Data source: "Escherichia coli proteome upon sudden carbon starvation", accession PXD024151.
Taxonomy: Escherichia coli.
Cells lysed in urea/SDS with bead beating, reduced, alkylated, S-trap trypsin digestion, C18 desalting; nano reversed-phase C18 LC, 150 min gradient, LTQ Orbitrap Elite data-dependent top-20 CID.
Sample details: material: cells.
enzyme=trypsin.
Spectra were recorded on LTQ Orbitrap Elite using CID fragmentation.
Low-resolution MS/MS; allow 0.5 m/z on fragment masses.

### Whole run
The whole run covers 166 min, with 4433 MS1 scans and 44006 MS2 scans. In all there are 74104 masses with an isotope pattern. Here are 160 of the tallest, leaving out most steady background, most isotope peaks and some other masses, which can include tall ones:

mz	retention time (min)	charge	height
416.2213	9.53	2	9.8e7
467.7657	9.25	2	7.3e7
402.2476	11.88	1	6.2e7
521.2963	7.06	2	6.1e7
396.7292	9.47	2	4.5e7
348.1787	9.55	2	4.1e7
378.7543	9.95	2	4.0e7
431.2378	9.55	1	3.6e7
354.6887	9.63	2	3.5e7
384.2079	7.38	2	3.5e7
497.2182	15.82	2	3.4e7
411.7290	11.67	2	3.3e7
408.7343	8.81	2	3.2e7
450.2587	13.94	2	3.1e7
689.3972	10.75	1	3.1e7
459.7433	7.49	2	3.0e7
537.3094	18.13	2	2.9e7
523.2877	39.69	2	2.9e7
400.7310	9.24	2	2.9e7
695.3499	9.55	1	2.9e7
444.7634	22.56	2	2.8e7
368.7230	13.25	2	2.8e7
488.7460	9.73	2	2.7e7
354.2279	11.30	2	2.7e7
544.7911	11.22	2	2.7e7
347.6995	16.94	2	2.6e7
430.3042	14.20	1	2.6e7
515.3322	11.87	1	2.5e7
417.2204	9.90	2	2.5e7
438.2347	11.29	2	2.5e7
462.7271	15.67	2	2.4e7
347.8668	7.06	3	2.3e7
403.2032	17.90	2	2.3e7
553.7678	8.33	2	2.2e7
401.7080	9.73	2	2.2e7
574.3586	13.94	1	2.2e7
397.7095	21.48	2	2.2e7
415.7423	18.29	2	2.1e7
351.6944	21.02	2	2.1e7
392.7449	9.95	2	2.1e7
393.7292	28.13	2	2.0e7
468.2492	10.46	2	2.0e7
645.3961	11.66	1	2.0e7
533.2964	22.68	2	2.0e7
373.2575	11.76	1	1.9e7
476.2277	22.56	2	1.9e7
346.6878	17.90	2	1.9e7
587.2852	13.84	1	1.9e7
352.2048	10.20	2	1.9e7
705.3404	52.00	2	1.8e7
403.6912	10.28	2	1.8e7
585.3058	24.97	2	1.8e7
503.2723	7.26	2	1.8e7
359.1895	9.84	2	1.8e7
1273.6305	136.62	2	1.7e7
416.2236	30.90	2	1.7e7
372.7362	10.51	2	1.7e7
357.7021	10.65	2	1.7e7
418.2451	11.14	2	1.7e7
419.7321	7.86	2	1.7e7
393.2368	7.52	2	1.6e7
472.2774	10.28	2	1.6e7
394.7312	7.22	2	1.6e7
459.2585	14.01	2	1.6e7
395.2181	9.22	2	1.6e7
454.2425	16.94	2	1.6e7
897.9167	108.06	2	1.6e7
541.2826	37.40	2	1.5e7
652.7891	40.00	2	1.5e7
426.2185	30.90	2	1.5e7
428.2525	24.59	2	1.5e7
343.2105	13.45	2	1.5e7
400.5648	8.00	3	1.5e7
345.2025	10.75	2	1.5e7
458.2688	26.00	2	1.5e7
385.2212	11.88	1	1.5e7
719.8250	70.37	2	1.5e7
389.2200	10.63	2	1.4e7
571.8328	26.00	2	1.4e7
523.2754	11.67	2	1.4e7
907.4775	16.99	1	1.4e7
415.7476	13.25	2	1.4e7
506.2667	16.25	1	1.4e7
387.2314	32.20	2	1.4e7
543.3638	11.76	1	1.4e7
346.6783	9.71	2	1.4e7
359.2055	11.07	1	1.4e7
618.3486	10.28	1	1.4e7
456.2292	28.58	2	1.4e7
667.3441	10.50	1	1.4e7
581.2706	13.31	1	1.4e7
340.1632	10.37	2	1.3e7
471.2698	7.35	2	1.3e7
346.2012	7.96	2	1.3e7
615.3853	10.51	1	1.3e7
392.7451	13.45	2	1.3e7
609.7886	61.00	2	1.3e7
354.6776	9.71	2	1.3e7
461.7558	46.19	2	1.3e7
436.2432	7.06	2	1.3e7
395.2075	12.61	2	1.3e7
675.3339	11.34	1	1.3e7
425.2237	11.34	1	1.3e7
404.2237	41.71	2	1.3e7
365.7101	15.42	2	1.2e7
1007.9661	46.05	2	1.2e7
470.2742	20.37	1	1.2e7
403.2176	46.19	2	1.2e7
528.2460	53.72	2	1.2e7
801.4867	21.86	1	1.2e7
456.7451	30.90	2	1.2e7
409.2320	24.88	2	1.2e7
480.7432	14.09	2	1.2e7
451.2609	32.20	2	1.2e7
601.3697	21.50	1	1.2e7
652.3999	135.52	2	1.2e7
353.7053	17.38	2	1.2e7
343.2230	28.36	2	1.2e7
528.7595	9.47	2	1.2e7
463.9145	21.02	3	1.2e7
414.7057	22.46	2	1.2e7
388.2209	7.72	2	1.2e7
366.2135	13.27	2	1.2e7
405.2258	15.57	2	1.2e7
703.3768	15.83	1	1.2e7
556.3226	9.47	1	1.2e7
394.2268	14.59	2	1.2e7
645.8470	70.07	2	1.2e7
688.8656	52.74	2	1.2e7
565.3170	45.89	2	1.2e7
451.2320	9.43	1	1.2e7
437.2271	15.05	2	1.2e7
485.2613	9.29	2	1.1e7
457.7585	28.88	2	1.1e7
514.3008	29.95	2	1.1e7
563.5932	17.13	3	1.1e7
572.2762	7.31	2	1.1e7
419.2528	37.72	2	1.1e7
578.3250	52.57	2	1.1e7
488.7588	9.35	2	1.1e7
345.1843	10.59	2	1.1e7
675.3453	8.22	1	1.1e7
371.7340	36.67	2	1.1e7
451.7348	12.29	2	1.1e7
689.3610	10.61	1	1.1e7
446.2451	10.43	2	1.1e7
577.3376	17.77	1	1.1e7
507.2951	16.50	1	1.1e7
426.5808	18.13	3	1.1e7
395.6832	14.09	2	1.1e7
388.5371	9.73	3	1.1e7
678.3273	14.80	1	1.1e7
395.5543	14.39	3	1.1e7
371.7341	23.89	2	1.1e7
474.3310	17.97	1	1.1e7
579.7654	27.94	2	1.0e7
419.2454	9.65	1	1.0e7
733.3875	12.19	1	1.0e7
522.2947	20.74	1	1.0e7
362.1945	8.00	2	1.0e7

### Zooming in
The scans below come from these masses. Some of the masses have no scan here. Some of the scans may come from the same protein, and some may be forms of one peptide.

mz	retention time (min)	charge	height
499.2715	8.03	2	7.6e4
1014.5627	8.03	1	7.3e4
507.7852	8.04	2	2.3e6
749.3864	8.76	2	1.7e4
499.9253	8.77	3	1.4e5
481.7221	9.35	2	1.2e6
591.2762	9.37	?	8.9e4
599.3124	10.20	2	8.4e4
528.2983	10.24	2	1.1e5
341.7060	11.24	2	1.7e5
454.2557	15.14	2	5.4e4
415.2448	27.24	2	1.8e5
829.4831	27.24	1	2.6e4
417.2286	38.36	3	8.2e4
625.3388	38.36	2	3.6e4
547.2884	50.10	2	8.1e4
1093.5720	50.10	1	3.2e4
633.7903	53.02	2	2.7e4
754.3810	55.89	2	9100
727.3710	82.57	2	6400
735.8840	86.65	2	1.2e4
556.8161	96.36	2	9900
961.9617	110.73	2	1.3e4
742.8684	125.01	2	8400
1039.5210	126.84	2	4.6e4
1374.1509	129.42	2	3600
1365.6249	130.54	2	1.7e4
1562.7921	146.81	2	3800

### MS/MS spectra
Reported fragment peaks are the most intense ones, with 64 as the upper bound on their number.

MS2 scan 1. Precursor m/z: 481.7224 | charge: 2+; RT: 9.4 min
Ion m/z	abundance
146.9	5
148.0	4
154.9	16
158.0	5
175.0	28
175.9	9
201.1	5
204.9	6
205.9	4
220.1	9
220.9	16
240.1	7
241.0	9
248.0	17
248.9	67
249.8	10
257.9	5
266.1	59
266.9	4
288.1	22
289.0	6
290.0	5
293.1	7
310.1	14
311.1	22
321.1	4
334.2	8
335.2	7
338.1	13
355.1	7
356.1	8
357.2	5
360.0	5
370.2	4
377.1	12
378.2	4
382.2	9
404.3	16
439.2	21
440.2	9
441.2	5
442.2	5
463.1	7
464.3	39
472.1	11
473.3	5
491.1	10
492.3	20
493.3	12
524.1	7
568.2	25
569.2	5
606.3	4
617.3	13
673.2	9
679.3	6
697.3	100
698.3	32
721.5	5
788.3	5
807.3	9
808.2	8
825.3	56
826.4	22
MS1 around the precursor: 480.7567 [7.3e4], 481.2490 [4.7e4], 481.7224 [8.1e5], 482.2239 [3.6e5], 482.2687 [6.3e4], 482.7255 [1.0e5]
Sequence: HQEETYR, probability 99%
Peak labels: y1-NH3 = 158.0 | y1 = 175.0 | b2-H2O = 248.0 | b2-NH3 = 248.9 | b2 = 266.1 | y2-NH3 = 321.1 | y2 = 338.1 | b3-H2O = 377.1 | y3 = 439.2 | y3 M+1 = 440.2 | b4 = 524.1 | y4 = 568.2 | y4 M+1 = 569.2 | y5-H2O = 679.3 | y5 = 697.3 | y5 M+1 = 698.3 | b6 = 788.3 | y6-H2O = 807.3 | y6 = 825.3 | y6 M+1 = 826.4

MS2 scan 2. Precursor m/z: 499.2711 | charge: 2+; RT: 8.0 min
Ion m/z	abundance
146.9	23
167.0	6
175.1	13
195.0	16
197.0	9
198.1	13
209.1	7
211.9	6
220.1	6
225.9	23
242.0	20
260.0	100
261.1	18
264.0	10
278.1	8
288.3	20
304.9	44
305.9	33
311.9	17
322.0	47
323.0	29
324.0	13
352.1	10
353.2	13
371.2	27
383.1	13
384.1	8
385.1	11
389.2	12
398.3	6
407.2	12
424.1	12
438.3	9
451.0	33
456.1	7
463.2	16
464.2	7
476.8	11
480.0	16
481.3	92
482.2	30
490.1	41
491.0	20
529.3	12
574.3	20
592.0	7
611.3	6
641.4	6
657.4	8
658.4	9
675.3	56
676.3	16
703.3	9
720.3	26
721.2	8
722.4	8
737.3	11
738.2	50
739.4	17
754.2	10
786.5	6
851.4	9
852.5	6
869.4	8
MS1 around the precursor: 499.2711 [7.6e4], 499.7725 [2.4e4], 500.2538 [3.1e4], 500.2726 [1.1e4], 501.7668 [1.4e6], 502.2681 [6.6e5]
Sequence: N[Ammonia-loss]PQTGKEIK, probability 75% / something else, probability 25%
Peak labels: y1 = 146.9 | a2 = 167.0 | b2 = 195.0 | y2-H2O = 242.0 | y2 = 260.0 | b3-H2O or b6++ = 304.9 | b3 = 323.0 | y3 = 389.2 | b4 = 424.1 | y8++ = 451.0 | p-H2O++ = 490.1 | y5 = 574.3 | b6-NH3 = 592.0 | y6 = 675.3 | y6 M+1 = 676.3 | b7-H2O = 720.3 | b7 = 738.2 | b7 M+1 = 739.4 | b8 = 851.4

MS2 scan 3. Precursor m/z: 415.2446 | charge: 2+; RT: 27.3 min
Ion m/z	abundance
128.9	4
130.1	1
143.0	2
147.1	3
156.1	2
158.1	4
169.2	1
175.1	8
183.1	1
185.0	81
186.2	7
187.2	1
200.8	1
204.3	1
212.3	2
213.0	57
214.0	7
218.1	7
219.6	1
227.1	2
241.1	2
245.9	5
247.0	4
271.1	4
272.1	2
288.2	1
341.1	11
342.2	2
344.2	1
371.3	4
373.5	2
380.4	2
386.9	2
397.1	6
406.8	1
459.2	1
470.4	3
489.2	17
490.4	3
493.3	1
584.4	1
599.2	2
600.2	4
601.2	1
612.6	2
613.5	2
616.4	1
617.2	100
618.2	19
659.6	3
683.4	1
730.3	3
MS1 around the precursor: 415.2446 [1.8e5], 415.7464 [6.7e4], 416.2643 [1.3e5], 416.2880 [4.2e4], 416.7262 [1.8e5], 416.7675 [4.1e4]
Sequence: VIQDNLK, probability 95%
Peak labels: y1-H2O = 128.9 | y1 = 147.1 | a2 = 185.0 | b2 = 213.0 | b3 = 341.1 | y4 = 489.2 | y5-NH3 = 600.2 | y5-NH3 M+1 = 601.2 | y5 = 617.2 | y5 M+1 = 618.2 | y6 = 730.3

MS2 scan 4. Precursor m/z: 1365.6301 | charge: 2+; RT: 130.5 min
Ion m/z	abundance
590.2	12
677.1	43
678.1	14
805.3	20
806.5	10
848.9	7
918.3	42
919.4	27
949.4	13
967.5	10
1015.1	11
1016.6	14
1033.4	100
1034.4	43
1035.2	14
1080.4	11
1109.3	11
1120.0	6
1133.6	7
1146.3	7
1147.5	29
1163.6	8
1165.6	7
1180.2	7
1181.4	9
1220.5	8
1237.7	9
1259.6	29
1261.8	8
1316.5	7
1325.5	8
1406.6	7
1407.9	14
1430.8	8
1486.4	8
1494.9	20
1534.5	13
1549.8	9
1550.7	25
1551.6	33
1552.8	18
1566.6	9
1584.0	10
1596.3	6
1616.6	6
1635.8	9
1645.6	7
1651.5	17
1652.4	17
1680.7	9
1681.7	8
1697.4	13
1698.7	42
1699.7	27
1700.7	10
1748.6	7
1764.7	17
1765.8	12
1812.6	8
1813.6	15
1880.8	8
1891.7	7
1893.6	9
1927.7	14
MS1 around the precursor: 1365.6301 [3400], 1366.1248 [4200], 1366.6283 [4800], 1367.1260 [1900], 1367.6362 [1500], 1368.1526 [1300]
Sequence: AFYDPENELTGSM[Oxidation]LIDLQSGNEDR, probability 90%
Peak labels: y5 = 590.2 | y6 = 677.1 | y6 M+1 = 678.1 | y7 = 805.3 | y7 M+1 = 806.5 | y8 = 918.3 | y8 M+1 = 919.4 | b8-NH3 = 949.4 | y9 = 1033.4 | y9 M+1 = 1034.4 | y10 = 1146.3 | b10-NH3 = 1163.6 | b11-NH3 = 1220.5 | b11 = 1237.7 | y11 = 1259.6 | y12 = 1406.6 | y14 = 1550.7 | b14-H2O = 1566.6 | y15 = 1651.5 | y15 M+1 = 1652.4 | b15-NH3 = 1680.7 | b15-NH3 M+1 = 1681.7 | y16 = 1764.7 | y16 M+1 = 1765.8 | b16 = 1812.6 | y17 = 1893.6

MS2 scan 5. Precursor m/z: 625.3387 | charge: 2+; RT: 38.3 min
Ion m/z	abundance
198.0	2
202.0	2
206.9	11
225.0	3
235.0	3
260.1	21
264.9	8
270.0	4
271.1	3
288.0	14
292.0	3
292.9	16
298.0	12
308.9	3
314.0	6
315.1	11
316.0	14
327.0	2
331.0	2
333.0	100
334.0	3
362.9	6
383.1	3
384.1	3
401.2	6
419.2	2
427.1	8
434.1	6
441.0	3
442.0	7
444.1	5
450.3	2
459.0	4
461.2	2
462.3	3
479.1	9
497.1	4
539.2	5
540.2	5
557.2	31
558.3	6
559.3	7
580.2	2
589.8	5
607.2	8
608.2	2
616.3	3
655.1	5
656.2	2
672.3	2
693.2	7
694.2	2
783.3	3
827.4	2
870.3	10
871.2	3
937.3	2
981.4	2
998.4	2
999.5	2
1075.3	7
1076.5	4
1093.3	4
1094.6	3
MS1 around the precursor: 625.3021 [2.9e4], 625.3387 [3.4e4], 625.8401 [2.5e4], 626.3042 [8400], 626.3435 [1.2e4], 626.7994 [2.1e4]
Sequence: AYQSQDIIRR, probability 99%
Peak labels: a2 = 206.9 | b2 = 235.0 | y2-NH3 = 314.0 | y2 = 331.0 | b3 = 362.9 | y3-NH3 = 427.1 | y3 = 444.1 | y4-H2O = 539.2 | y4 = 557.2 | y4 M+1 = 558.3 | y5 = 672.3 | b6 = 693.2 | b6 M+1 = 694.2 | y6-NH3 = 783.3 | y7-NH3 = 870.3 | y7-NH3 M+1 = 871.2 | y8-NH3 = 998.4 | b9 = 1075.3

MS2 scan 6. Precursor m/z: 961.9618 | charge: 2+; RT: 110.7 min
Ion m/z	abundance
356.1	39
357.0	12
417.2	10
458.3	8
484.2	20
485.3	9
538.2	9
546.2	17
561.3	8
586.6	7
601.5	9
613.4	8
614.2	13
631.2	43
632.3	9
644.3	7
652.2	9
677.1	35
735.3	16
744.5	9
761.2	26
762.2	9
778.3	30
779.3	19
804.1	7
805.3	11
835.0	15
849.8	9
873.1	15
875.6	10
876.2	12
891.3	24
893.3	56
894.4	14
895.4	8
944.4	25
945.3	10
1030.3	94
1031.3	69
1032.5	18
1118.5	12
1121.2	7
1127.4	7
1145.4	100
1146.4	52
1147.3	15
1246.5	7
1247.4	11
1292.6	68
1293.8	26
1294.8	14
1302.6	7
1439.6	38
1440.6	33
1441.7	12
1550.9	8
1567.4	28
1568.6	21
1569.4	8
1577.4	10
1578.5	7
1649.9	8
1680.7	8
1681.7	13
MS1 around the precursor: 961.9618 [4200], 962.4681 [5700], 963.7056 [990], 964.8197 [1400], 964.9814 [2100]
Sequence: NQIQFFDPQQMEAAQK, probability 99%
Peak labels: b3 = 356.1 | b3 M+1 = 357.0 | y4 = 417.2 | y8-H2O++ = 458.3 | b4 = 484.2 | y5 = 546.2 | b5-H2O = 613.4 | b5-NH3 = 614.2 | b5 = 631.2 | b5 M+1 = 632.3 | y6 = 677.1 | b6-NH3 = 761.2 | b6-NH3 M+1 = 762.2 | b6 = 778.3 | b6 M+1 = 779.3 | y7 = 805.3 | b7-NH3 = 876.2 | b7 = 893.3 | b7 M+1 = 894.4 | y9 = 1030.3 | y9 M+1 = 1031.3 | b9 = 1118.5 | y10-H2O = 1127.4 | y10 = 1145.4 | y10 M+1 = 1146.4 | b10 = 1246.5 | y11 = 1292.6 | y11 M+1 = 1293.8 | y12 = 1439.6 | y12 M+1 = 1440.6 | y14 = 1680.7

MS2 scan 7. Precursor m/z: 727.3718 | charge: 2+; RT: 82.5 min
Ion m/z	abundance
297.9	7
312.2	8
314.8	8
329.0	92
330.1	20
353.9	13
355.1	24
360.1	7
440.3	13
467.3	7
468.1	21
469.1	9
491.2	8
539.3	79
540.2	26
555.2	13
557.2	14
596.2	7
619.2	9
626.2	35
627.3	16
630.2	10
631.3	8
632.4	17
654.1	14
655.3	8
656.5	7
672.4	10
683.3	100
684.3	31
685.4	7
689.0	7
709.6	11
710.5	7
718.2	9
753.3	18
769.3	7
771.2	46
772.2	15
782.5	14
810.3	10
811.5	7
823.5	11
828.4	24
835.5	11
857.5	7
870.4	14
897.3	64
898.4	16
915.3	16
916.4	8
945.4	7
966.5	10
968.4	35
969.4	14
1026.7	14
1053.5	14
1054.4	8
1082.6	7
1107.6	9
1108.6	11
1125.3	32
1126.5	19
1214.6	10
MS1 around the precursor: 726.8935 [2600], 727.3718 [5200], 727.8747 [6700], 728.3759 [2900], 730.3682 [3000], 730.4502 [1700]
Sequence: EADGLADVGSPLPGR, probability 99%
Peak labels: b3-H2O = 297.9 | y3-NH3 = 312.2 | y3 = 329.0 | b4-H2O = 355.1 | b5-H2O = 468.1 | b5-H2O M+1 = 469.1 | y5 = 539.3 | y5 M+1 = 540.2 | b6 = 557.2 | y6 = 626.2 | y6 M+1 = 627.3 | b7-H2O = 654.1 | y7 = 683.3 | y7 M+1 = 684.3 | p-H2O++ = 718.2 | b8-H2O = 753.3 | b8 = 771.2 | b8 M+1 = 772.2 | b9-H2O = 810.3 | b9 = 828.4 | y9 = 897.3 | y9 M+1 = 898.4 | b10 = 915.3 | b10 M+1 = 916.4 | y10 = 968.4 | y10 M+1 = 969.4 | b12 = 1125.3 | b12 M+1 = 1126.5

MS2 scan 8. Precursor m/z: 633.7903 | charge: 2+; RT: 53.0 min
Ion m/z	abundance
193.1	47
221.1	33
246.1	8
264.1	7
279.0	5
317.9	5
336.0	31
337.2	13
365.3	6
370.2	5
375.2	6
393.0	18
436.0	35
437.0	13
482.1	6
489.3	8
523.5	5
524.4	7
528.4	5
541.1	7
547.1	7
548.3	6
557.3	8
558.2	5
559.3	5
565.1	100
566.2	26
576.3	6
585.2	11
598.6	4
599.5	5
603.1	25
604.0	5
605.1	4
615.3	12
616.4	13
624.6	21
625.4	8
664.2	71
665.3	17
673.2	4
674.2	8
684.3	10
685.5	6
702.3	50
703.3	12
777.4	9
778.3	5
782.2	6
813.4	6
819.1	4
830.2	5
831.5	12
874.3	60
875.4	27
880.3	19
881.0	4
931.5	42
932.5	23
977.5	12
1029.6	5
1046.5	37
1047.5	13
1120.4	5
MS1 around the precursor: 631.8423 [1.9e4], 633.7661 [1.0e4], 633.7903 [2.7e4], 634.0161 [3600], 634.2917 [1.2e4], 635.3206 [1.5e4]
Sequence: GYDGPIVEC[Carbamidomethyl]EK, probability 99%
Peak labels: a2 = 193.1 | b2 = 221.1 | b3-H2O = 317.9 | b3 = 336.0 | a4 = 365.3 | b4-H2O = 375.2 | b4 = 393.0 | y3 = 436.0 | y3 M+1 = 437.0 | y4-H2O = 547.1 | y4 = 565.1 | y4 M+1 = 566.2 | b6-H2O = 585.2 | b6 = 603.1 | b6 M+1 = 604.0 | p-H2O++ = 624.6 | y5 = 664.2 | y5 M+1 = 665.3 | b7-H2O = 684.3 | b7-H2O M+1 = 685.5 | b7 = 702.3 | b7 M+1 = 703.3 | y6 = 777.4 | y6 M+1 = 778.3 | b8-H2O = 813.4 | b8 = 831.5 | y7 = 874.3 | y7 M+1 = 875.4 | y8 = 931.5 | y8 M+1 = 932.5 | y9 = 1046.5 | y9 M+1 = 1047.5 | b10 = 1120.4

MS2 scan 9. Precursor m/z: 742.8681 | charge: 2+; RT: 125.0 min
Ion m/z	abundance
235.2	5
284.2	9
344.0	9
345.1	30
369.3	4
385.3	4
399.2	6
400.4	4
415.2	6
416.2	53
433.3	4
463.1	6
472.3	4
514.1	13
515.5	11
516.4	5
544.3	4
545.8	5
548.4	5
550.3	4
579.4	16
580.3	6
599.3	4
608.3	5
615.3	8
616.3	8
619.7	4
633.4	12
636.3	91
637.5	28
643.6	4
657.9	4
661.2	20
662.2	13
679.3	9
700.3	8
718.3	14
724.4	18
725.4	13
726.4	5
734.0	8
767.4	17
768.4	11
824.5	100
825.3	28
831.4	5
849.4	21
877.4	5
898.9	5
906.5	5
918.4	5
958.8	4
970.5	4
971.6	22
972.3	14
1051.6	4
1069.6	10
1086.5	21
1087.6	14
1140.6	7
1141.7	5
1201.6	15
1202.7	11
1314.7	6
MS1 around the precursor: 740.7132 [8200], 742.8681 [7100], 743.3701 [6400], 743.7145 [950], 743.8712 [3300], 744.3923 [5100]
Sequence: VALDDFGMGYAGLR, probability 99%
Peak labels: b3 = 284.2 | y3 = 345.1 | y4 = 416.2 | b5 = 514.1 | y5 = 579.4 | y5 M+1 = 580.3 | a6 = 633.4 | y6 = 636.3 | y6 M+1 = 637.5 | y12++ = 657.9 | b6 = 661.2 | b7-H2O = 700.3 | b7 = 718.3 | p-H2O++ = 734.0 | y7 = 767.4 | y8 = 824.5 | b8-H2O = 831.4 | b8 = 849.4 | b9 = 906.5 | y9 = 971.6 | b10-H2O = 1051.6 | b10 = 1069.6 | y10 = 1086.5 | y10 M+1 = 1087.6 | b11 = 1140.6 | b11 M+1 = 1141.7 | y11 = 1201.6 | y11 M+1 = 1202.7 | y12 = 1314.7

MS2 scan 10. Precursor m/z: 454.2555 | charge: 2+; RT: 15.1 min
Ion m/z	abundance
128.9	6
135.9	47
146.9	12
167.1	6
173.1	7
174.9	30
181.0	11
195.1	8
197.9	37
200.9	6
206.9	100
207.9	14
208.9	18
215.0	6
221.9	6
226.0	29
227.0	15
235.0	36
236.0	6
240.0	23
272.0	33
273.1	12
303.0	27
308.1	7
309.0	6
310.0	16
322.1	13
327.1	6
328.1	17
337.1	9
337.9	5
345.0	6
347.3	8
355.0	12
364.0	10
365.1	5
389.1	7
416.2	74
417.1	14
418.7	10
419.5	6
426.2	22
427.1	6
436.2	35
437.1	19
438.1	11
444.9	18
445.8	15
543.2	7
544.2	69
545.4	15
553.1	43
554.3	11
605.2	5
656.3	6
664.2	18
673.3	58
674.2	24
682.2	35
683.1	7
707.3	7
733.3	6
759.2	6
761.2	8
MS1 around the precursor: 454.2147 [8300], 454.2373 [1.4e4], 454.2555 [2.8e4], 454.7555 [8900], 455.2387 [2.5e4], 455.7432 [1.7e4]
Sequence: AYEKLQR, probability 99%
Peak labels: imm Y = 135.9 | y1 = 174.9 | a2 = 206.9 | b2 = 235.0 | y2 = 303.0 | y5++ = 337.1 | b3 = 364.0 | y3 = 416.2 | y3 M+1 = 417.1 | y6++ = 418.7 | y4 = 544.2 | y4 M+1 = 545.4 | b5 = 605.2 | y5-NH3 = 656.3 | y5 = 673.3 | y5 M+1 = 674.2 | b6 = 733.3

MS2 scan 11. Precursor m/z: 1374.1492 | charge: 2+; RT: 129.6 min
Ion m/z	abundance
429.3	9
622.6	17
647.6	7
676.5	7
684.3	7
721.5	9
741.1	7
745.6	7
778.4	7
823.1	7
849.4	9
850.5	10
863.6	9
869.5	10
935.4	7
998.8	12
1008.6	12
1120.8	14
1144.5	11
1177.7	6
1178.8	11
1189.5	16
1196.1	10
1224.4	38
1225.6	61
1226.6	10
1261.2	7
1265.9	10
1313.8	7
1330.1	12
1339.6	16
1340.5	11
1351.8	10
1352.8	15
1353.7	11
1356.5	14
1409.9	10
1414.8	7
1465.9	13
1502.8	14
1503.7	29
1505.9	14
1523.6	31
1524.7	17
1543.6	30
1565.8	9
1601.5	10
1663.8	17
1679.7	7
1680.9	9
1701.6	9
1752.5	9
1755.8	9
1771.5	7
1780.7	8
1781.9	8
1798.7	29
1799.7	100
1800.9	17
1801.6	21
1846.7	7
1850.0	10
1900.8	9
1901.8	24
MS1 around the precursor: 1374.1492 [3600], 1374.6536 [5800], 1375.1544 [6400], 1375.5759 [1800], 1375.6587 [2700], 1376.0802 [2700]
Sequence: [Gln->pyro-Glu]-QFVAC[Carbamidomethyl]QMTPAKYDSTTLTVGAGDFR, probability 90%
Peak labels: b4 = 429.3 | y7 = 721.5 | y9 = 935.4 | y12 = 1224.4 | y13 = 1339.6 | y13 M+1 = 1340.5 | y14 = 1502.8 | b13 = 1523.6 | b13 M+1 = 1524.7 | y16 = 1701.6 | y17-H2O = 1780.7 | y17 = 1798.7

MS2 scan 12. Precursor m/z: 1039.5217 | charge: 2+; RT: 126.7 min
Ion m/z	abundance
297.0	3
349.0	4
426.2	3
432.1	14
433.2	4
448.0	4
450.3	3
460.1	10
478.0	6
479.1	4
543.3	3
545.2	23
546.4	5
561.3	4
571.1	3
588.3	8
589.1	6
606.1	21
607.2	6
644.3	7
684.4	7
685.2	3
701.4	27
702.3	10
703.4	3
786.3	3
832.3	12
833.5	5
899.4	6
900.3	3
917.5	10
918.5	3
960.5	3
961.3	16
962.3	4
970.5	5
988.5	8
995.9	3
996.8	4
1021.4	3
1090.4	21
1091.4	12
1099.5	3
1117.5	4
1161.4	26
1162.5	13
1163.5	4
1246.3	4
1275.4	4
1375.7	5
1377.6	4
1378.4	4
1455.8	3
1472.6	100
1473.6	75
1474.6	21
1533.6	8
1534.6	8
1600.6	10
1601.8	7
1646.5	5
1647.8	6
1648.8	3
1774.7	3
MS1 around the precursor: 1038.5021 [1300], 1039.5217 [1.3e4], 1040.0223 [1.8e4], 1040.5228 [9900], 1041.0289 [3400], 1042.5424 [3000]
Sequence: GLRSREM[Oxidation]AAAGNFGGSVPER, probability 90%
Peak labels: y6 = 644.3 | y7-NH3 = 684.4 | y7-NH3 M+1 = 685.2 | y7 = 701.4 | y7 M+1 = 702.3 | b8-H2O = 899.4 | b8-H2O M+1 = 900.3 | b8 = 917.5 | b8 M+1 = 918.5 | a9 = 960.5 | b9-H2O = 970.5 | b9 = 988.5 | y11 = 1090.4 | y11 M+1 = 1091.4 | b11-NH3 = 1099.5 | y12 = 1161.4 | y12 M+1 = 1162.5 | b13 = 1377.6 | b13 M+1 = 1378.4 | y16-NH3 = 1647.8 | y16-NH3 M+1 = 1648.8 | b18 = 1774.7

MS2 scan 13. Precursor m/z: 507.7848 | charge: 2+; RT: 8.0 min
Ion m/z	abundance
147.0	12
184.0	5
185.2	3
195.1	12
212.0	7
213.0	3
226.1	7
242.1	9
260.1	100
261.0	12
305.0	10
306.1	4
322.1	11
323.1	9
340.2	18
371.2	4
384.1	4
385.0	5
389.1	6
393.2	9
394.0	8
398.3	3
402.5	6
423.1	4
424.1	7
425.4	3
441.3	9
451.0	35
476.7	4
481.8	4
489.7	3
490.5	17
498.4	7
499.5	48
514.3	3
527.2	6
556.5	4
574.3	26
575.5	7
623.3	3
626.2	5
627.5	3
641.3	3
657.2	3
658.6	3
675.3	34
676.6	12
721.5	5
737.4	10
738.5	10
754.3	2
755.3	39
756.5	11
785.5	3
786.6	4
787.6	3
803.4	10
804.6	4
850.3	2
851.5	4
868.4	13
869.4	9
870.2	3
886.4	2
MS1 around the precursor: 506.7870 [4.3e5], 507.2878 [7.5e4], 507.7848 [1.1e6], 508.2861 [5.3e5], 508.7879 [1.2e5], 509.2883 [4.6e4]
Sequence: NPQTGKEIK, probability 99%
Peak labels: y1 = 147.0 | a2 = 184.0 | b2-NH3 = 195.1 | b2 = 212.0 | y2-H2O = 242.1 | y2 = 260.1 | b3-H2O = 322.1 | b3 = 340.2 | y3-H2O = 371.2 | y3 = 389.1 | y7-H2O++ = 393.2 | b4-H2O = 423.1 | b4-NH3 = 424.1 | b4 = 441.3 | y8++ = 451.0 | y5 = 574.3 | y5 M+1 = 575.5 | b6 = 626.2 | y6-H2O = 657.2 | y6 = 675.3 | b7-H2O = 737.4 | b7 = 755.3 | b7 M+1 = 756.5 | y7 = 803.4 | b8-H2O = 850.3 | b8 = 868.4

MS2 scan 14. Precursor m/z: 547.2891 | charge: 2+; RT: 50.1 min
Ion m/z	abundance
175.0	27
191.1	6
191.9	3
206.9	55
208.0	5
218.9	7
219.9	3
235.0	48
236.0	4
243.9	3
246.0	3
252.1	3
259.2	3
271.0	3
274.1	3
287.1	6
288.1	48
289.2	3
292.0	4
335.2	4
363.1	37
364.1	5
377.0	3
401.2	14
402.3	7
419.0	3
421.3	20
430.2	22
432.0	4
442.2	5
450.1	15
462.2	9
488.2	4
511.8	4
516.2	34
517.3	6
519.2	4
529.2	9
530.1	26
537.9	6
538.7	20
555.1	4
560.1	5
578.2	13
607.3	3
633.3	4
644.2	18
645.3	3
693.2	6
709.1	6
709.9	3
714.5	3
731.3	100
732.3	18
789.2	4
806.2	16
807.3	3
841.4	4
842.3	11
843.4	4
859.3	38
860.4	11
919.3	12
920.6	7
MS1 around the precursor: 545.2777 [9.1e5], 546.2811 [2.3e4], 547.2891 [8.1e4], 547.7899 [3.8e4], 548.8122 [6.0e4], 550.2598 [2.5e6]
Against scan 5, this peptide measures about 156.10 Da lighter. The peaks in common include scan 5's b2, b3 and b6. Shifted by that mass: scan 5's b9 to 919.3 (b8 here), y2 to 175.0 (y1 here), y3 to 288.1 (y2 here), y4 to 401.2 (y3 here), y5 to 516.2 (y4 here).
Sequence: AYQSQDIIR, probability 99%
Peak labels: y1 = 175.0 | a2 = 206.9 | b2 = 235.0 | y2-NH3 = 271.0 | y2 = 288.1 | b3 = 363.1 | b3 M+1 = 364.1 | y3 = 401.2 | y7-H2O++ = 421.3 | y7++ = 430.2 | b4-H2O = 432.0 | b4 = 450.1 | y4 = 516.2 | y4 M+1 = 517.3 | b5-H2O = 560.1 | b5 = 578.2 | y5 = 644.2 | y5 M+1 = 645.3 | b6 = 693.2 | y6 = 731.3 | y6 M+1 = 732.3 | b7-NH3 = 789.2 | b7 = 806.2 | b7 M+1 = 807.3 | y7-H2O = 841.4 | y7-NH3 = 842.3 | y7-NH3 M+1 = 843.4 | y7 = 859.3 | y7 M+1 = 860.4 | b8 = 919.3

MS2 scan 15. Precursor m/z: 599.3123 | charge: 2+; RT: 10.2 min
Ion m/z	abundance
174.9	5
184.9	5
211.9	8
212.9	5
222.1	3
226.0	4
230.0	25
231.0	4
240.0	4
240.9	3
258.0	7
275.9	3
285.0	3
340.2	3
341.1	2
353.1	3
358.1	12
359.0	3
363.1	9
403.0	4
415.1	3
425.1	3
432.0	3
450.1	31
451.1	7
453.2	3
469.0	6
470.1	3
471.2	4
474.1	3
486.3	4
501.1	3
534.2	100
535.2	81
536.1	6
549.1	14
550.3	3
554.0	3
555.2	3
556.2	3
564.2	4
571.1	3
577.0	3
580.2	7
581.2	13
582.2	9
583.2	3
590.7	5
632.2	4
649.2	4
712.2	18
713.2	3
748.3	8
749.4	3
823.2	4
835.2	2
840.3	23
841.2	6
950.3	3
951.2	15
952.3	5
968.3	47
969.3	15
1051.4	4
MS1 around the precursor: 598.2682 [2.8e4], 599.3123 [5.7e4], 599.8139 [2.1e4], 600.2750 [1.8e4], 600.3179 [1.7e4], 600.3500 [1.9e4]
Sequence: TKQQYVSSEK, probability 99%
Peak labels: b2-H2O = 211.9 | b2 = 230.0 | y2-H2O = 258.0 | b3-H2O = 340.2 | b3 = 358.1 | b3 M+1 = 359.0 | y3 = 363.1 | y4-H2O = 432.0 | y4 = 450.1 | y4 M+1 = 451.1 | b4-NH3 = 469.0 | y5 = 549.1 | b5-NH3 = 632.2 | b5 = 649.2 | y6 = 712.2 | y6 M+1 = 713.2 | b6 = 748.3 | b6 M+1 = 749.4 | b7 = 835.2 | y7 = 840.3 | y7 M+1 = 841.2 | y8-H2O = 950.3 | y8-NH3 = 951.2 | y8-NH3 M+1 = 952.3 | y8 = 968.3 | y8 M+1 = 969.3 | b9 = 1051.4

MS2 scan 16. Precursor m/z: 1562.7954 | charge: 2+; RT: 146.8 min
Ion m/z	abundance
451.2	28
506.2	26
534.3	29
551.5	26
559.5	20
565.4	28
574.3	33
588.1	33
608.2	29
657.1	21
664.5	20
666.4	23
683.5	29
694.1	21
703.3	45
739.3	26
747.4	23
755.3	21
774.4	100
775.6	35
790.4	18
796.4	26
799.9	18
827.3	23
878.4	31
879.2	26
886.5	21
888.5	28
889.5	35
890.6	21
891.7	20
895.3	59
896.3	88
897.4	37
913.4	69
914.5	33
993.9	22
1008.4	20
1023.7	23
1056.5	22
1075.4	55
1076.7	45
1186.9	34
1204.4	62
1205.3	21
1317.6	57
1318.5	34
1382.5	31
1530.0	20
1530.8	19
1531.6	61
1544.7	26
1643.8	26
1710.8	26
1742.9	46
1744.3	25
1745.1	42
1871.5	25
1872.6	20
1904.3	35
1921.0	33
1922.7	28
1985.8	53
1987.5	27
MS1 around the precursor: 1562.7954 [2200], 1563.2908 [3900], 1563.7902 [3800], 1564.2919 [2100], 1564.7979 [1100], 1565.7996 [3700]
Sequence: C[Carbamidomethyl]KTTIN[Ammonia-loss]LVPENEVLNVLEGEDAETNALR, probability 35% / something else, probability 65%
Peak labels: y5 = 574.3 | y6 = 703.3 | y7 = 774.4 | y7 M+1 = 775.6 | b7-H2O = 796.4 | y8 = 889.5 | y8 M+1 = 890.6 | b8 = 913.4 | b8 M+1 = 914.5 | y10 = 1075.4 | y11 = 1204.4 | y11 M+1 = 1205.3 | y12 = 1317.6 | y12 M+1 = 1318.5 | b12 = 1382.5 | y15 = 1643.8 | y16 = 1742.9 | b17 = 1921.0 | y18 = 1985.8

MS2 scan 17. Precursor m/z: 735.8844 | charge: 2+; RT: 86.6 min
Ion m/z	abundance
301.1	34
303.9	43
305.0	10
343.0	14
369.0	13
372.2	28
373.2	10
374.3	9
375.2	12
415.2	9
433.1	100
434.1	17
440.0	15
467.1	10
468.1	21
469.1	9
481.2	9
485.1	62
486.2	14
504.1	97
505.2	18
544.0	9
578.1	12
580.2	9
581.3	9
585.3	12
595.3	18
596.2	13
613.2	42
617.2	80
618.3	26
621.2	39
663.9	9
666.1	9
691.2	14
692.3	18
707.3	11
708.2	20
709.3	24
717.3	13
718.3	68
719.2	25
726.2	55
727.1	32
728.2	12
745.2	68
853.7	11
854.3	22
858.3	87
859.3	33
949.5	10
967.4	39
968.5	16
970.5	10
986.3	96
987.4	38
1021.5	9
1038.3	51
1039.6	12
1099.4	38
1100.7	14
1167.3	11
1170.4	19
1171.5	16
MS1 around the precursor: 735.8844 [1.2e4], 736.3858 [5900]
Sequence: DGQALQLQLAEER, probability 99%
Peak labels: b3 = 301.1 | y2 = 303.9 | y3 = 433.1 | y3 M+1 = 434.1 | b5-H2O = 467.1 | b5-NH3 = 468.1 | b5-NH3 M+1 = 469.1 | b5 = 485.1 | b5 M+1 = 486.2 | y4 = 504.1 | y4 M+1 = 505.2 | b6 = 613.2 | y5 = 617.2 | y5 M+1 = 618.3 | b7-H2O = 708.2 | b7-NH3 = 709.3 | b7 = 726.2 | y6 = 745.2 | b8 = 854.3 | y7 = 858.3 | y7 M+1 = 859.3 | b9 = 967.4 | b9 M+1 = 968.5 | y8 = 986.3 | y8 M+1 = 987.4 | b10-NH3 = 1021.5 | b10 = 1038.3 | y9 = 1099.4 | b11 = 1167.3 | y10 = 1170.4 | y10 M+1 = 1171.5

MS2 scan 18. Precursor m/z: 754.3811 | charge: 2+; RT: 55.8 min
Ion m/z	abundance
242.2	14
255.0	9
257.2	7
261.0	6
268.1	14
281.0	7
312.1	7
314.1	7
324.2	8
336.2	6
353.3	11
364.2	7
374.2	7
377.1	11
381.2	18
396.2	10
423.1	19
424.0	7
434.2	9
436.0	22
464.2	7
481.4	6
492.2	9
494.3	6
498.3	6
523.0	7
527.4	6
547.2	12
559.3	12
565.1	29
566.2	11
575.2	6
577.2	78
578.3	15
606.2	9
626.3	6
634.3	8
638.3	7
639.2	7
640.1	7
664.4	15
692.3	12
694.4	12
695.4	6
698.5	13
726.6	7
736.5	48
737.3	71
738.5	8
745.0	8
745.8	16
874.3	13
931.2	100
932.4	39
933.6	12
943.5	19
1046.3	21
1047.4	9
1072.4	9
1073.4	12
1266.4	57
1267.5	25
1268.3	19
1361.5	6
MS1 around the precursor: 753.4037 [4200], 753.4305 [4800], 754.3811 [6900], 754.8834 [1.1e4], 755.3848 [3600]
Against scan 8, the neutral mass is about 241.18 Da heavier. The peaks in common include scan 8's y3, y4, y5, y7, y8 and y9. Shifted by that mass: scan 8's b3 to 577.2 (b5 here), b4 to 634.3 (b6 here), b7 to 943.5 (b9 here), b8 to 1072.4 (b10 here), b10 to 1361.5 (b12 here).
Sequence: IKGYDGPIVEC[Carbamidomethyl]EK, probability 99%
Peak labels: b2 = 242.2 | b3-H2O = 281.0 | a4 = 434.2 | y3 = 436.0 | y4-H2O = 547.2 | b5-H2O = 559.3 | y4 = 565.1 | y4 M+1 = 566.2 | b5 = 577.2 | b5 M+1 = 578.3 | a6 = 606.2 | b6 = 634.3 | y5 = 664.4 | y7 = 874.3 | y8 = 931.2 | y8 M+1 = 932.4 | b9 = 943.5 | y9 = 1046.3 | y9 M+1 = 1047.4 | b10 = 1072.4 | y11 = 1266.4 | y11 M+1 = 1267.5 | b12 = 1361.5

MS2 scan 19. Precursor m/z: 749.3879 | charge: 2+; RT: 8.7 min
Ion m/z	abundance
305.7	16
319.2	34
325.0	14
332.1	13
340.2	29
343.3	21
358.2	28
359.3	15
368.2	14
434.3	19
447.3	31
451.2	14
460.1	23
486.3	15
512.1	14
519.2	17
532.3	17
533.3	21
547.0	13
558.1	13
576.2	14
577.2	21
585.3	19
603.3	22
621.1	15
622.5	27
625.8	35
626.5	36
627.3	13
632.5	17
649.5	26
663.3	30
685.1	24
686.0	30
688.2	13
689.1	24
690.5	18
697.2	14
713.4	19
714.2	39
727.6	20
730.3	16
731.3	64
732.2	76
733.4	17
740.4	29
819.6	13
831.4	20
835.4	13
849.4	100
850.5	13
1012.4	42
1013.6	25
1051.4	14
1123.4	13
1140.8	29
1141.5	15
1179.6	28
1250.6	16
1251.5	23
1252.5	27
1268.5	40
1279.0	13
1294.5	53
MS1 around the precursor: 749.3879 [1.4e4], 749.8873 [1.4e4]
Compared with scan 15, this peptide measures about 300.15 Da heavier. The peaks in common include scan 15's b3, b7 and b9. Shifted by that mass: scan 15's y3 to 663.3 (y6 here), y5 to 849.4 (y8 here), y6 to 1012.4 (y9 here), y8 to 1268.5 (y11 here).
Sequence: TKQQYVSSEKDGK, probability 99%
Peak labels: y3 = 319.2 | y6++ = 332.1 | b3-H2O = 340.2 | b3 = 358.2 | y4 = 447.3 | b4 = 486.3 | y5 = 576.2 | y6 = 663.3 | b6-H2O = 730.3 | p-H2O++ = 740.4 | y8-H2O = 831.4 | b7 = 835.4 | y8 = 849.4 | y8 M+1 = 850.5 | y9 = 1012.4 | y9 M+1 = 1013.6 | b9 = 1051.4 | b10 = 1179.6 | y11-H2O = 1250.6 | y11 = 1268.5 | b11 = 1294.5

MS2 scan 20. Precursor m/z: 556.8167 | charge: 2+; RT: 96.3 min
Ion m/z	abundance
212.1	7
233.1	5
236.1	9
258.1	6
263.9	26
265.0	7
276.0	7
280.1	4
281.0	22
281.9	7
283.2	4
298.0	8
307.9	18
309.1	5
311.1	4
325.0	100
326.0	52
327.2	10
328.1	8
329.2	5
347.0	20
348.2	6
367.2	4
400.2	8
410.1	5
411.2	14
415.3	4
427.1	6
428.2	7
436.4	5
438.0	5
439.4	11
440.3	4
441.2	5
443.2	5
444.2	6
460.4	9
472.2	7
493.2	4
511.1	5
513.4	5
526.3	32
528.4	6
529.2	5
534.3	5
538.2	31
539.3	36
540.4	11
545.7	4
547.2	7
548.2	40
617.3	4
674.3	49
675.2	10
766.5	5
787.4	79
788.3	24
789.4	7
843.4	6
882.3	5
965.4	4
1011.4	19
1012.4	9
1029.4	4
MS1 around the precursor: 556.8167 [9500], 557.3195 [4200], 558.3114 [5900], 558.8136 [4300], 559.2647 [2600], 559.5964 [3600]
Sequence: TQ[Ammonia-loss]LIDVIAEK, probability 70% / something else, probability 30%
Peak labels: y2-H2O = 258.1 | y2 = 276.0 | a3 = 298.0 | b3-H2O = 307.9 | y3 = 347.0 | a4 = 411.2 | b4 = 439.4 | b4 M+1 = 440.3 | y4-NH3 = 443.2 | y4 = 460.4 | p-H2O++ = 548.2 | y6 = 674.3 | y6 M+1 = 675.2 | b7 = 766.5 | y7 = 787.4 | y7 M+1 = 788.3 | y8-H2O = 882.3 | y9 = 1011.4 | y9 M+1 = 1012.4

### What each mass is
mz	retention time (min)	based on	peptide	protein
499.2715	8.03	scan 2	N[Ammonia-loss]PQTGKEIK (uncertain)	hupA, if the peptide is right
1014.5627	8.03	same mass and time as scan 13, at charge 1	NPQTGKEIK	hupA
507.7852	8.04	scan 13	NPQTGKEIK	hupA
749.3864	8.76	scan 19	TKQQYVSSEKDGK	topA
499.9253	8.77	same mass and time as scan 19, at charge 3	TKQQYVSSEKDGK	topA
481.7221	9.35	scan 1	HQEETYR	hemX
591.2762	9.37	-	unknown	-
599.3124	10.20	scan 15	TKQQYVSSEK	topA
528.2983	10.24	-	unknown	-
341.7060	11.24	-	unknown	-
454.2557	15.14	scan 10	AYEKLQR	ycaO
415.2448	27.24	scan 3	VIQDNLK	clpA
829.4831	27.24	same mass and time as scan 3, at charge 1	VIQDNLK	clpA
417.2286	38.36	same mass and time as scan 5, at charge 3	AYQSQDIIRR	fdoH
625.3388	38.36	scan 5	AYQSQDIIRR	fdoH
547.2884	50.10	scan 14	AYQSQDIIR	fdoH
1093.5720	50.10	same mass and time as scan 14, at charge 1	AYQSQDIIR	fdoH
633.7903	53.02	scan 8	GYDGPIVEC[Carbamidomethyl]EK	topA
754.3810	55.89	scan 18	IKGYDGPIVEC[Carbamidomethyl]EK	topA
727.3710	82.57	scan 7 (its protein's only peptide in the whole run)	EADGLADVGSPLPGR	menE (rests on one peptide)
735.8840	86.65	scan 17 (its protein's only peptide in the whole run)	DGQALQLQLAEER	qseG (rests on one peptide)
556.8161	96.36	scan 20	TQ[Ammonia-loss]LIDVIAEK (uncertain)	hupA, if the peptide is right
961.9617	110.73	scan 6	NQIQFFDPQQMEAAQK	pdeK
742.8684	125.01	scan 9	VALDDFGMGYAGLR	pdeK
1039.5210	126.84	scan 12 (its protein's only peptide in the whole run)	GLRSREM[Oxidation]AAAGNFGGSVPER	Uncharacterized protein (A0AAN1AP01) (rests on one peptide)
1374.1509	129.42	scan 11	[Gln->pyro-Glu]-QFVAC[Carbamidomethyl]QMTPAKYDSTTLTVGAGDFR	topA
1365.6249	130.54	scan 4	AFYDPENELTGSM[Oxidation]LIDLQSGNEDR	ycaO
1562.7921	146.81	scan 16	C[Carbamidomethyl]KTTIN[Ammonia-loss]LVPENEVLNVLEGEDAETNALR (only a guess)	topA, if the peptide is right

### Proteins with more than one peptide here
- Scans 4 and 10: 2 peptides of Ribosomal protein S12 methylthiotransferase accessory factor YcaO (ycaO, P75838). These scans cover residues 128-151 and 572-578 of its 586 residues.
- Scans 5 and 14: 2 peptides of Formate dehydrogenase-O iron-sulfur subunit (fdoH, P0AAJ5). These scans cover residues 2-11 of its 300 residues.
- Scans 6 and 9: 2 peptides of Probable cyclic di-GMP phosphodiesterase PdeK (pdeK, P37649). These scans cover residues 393-408 and 561-574 of its 662 residues.
- Scans 8, 11, 15, 18 and 19: 5 peptides of DNA topoisomerase 1 (topA, P06612). These scans cover residues 397-421, 701-713 and 835-847 of its 865 residues. Scan 16 may belong here too.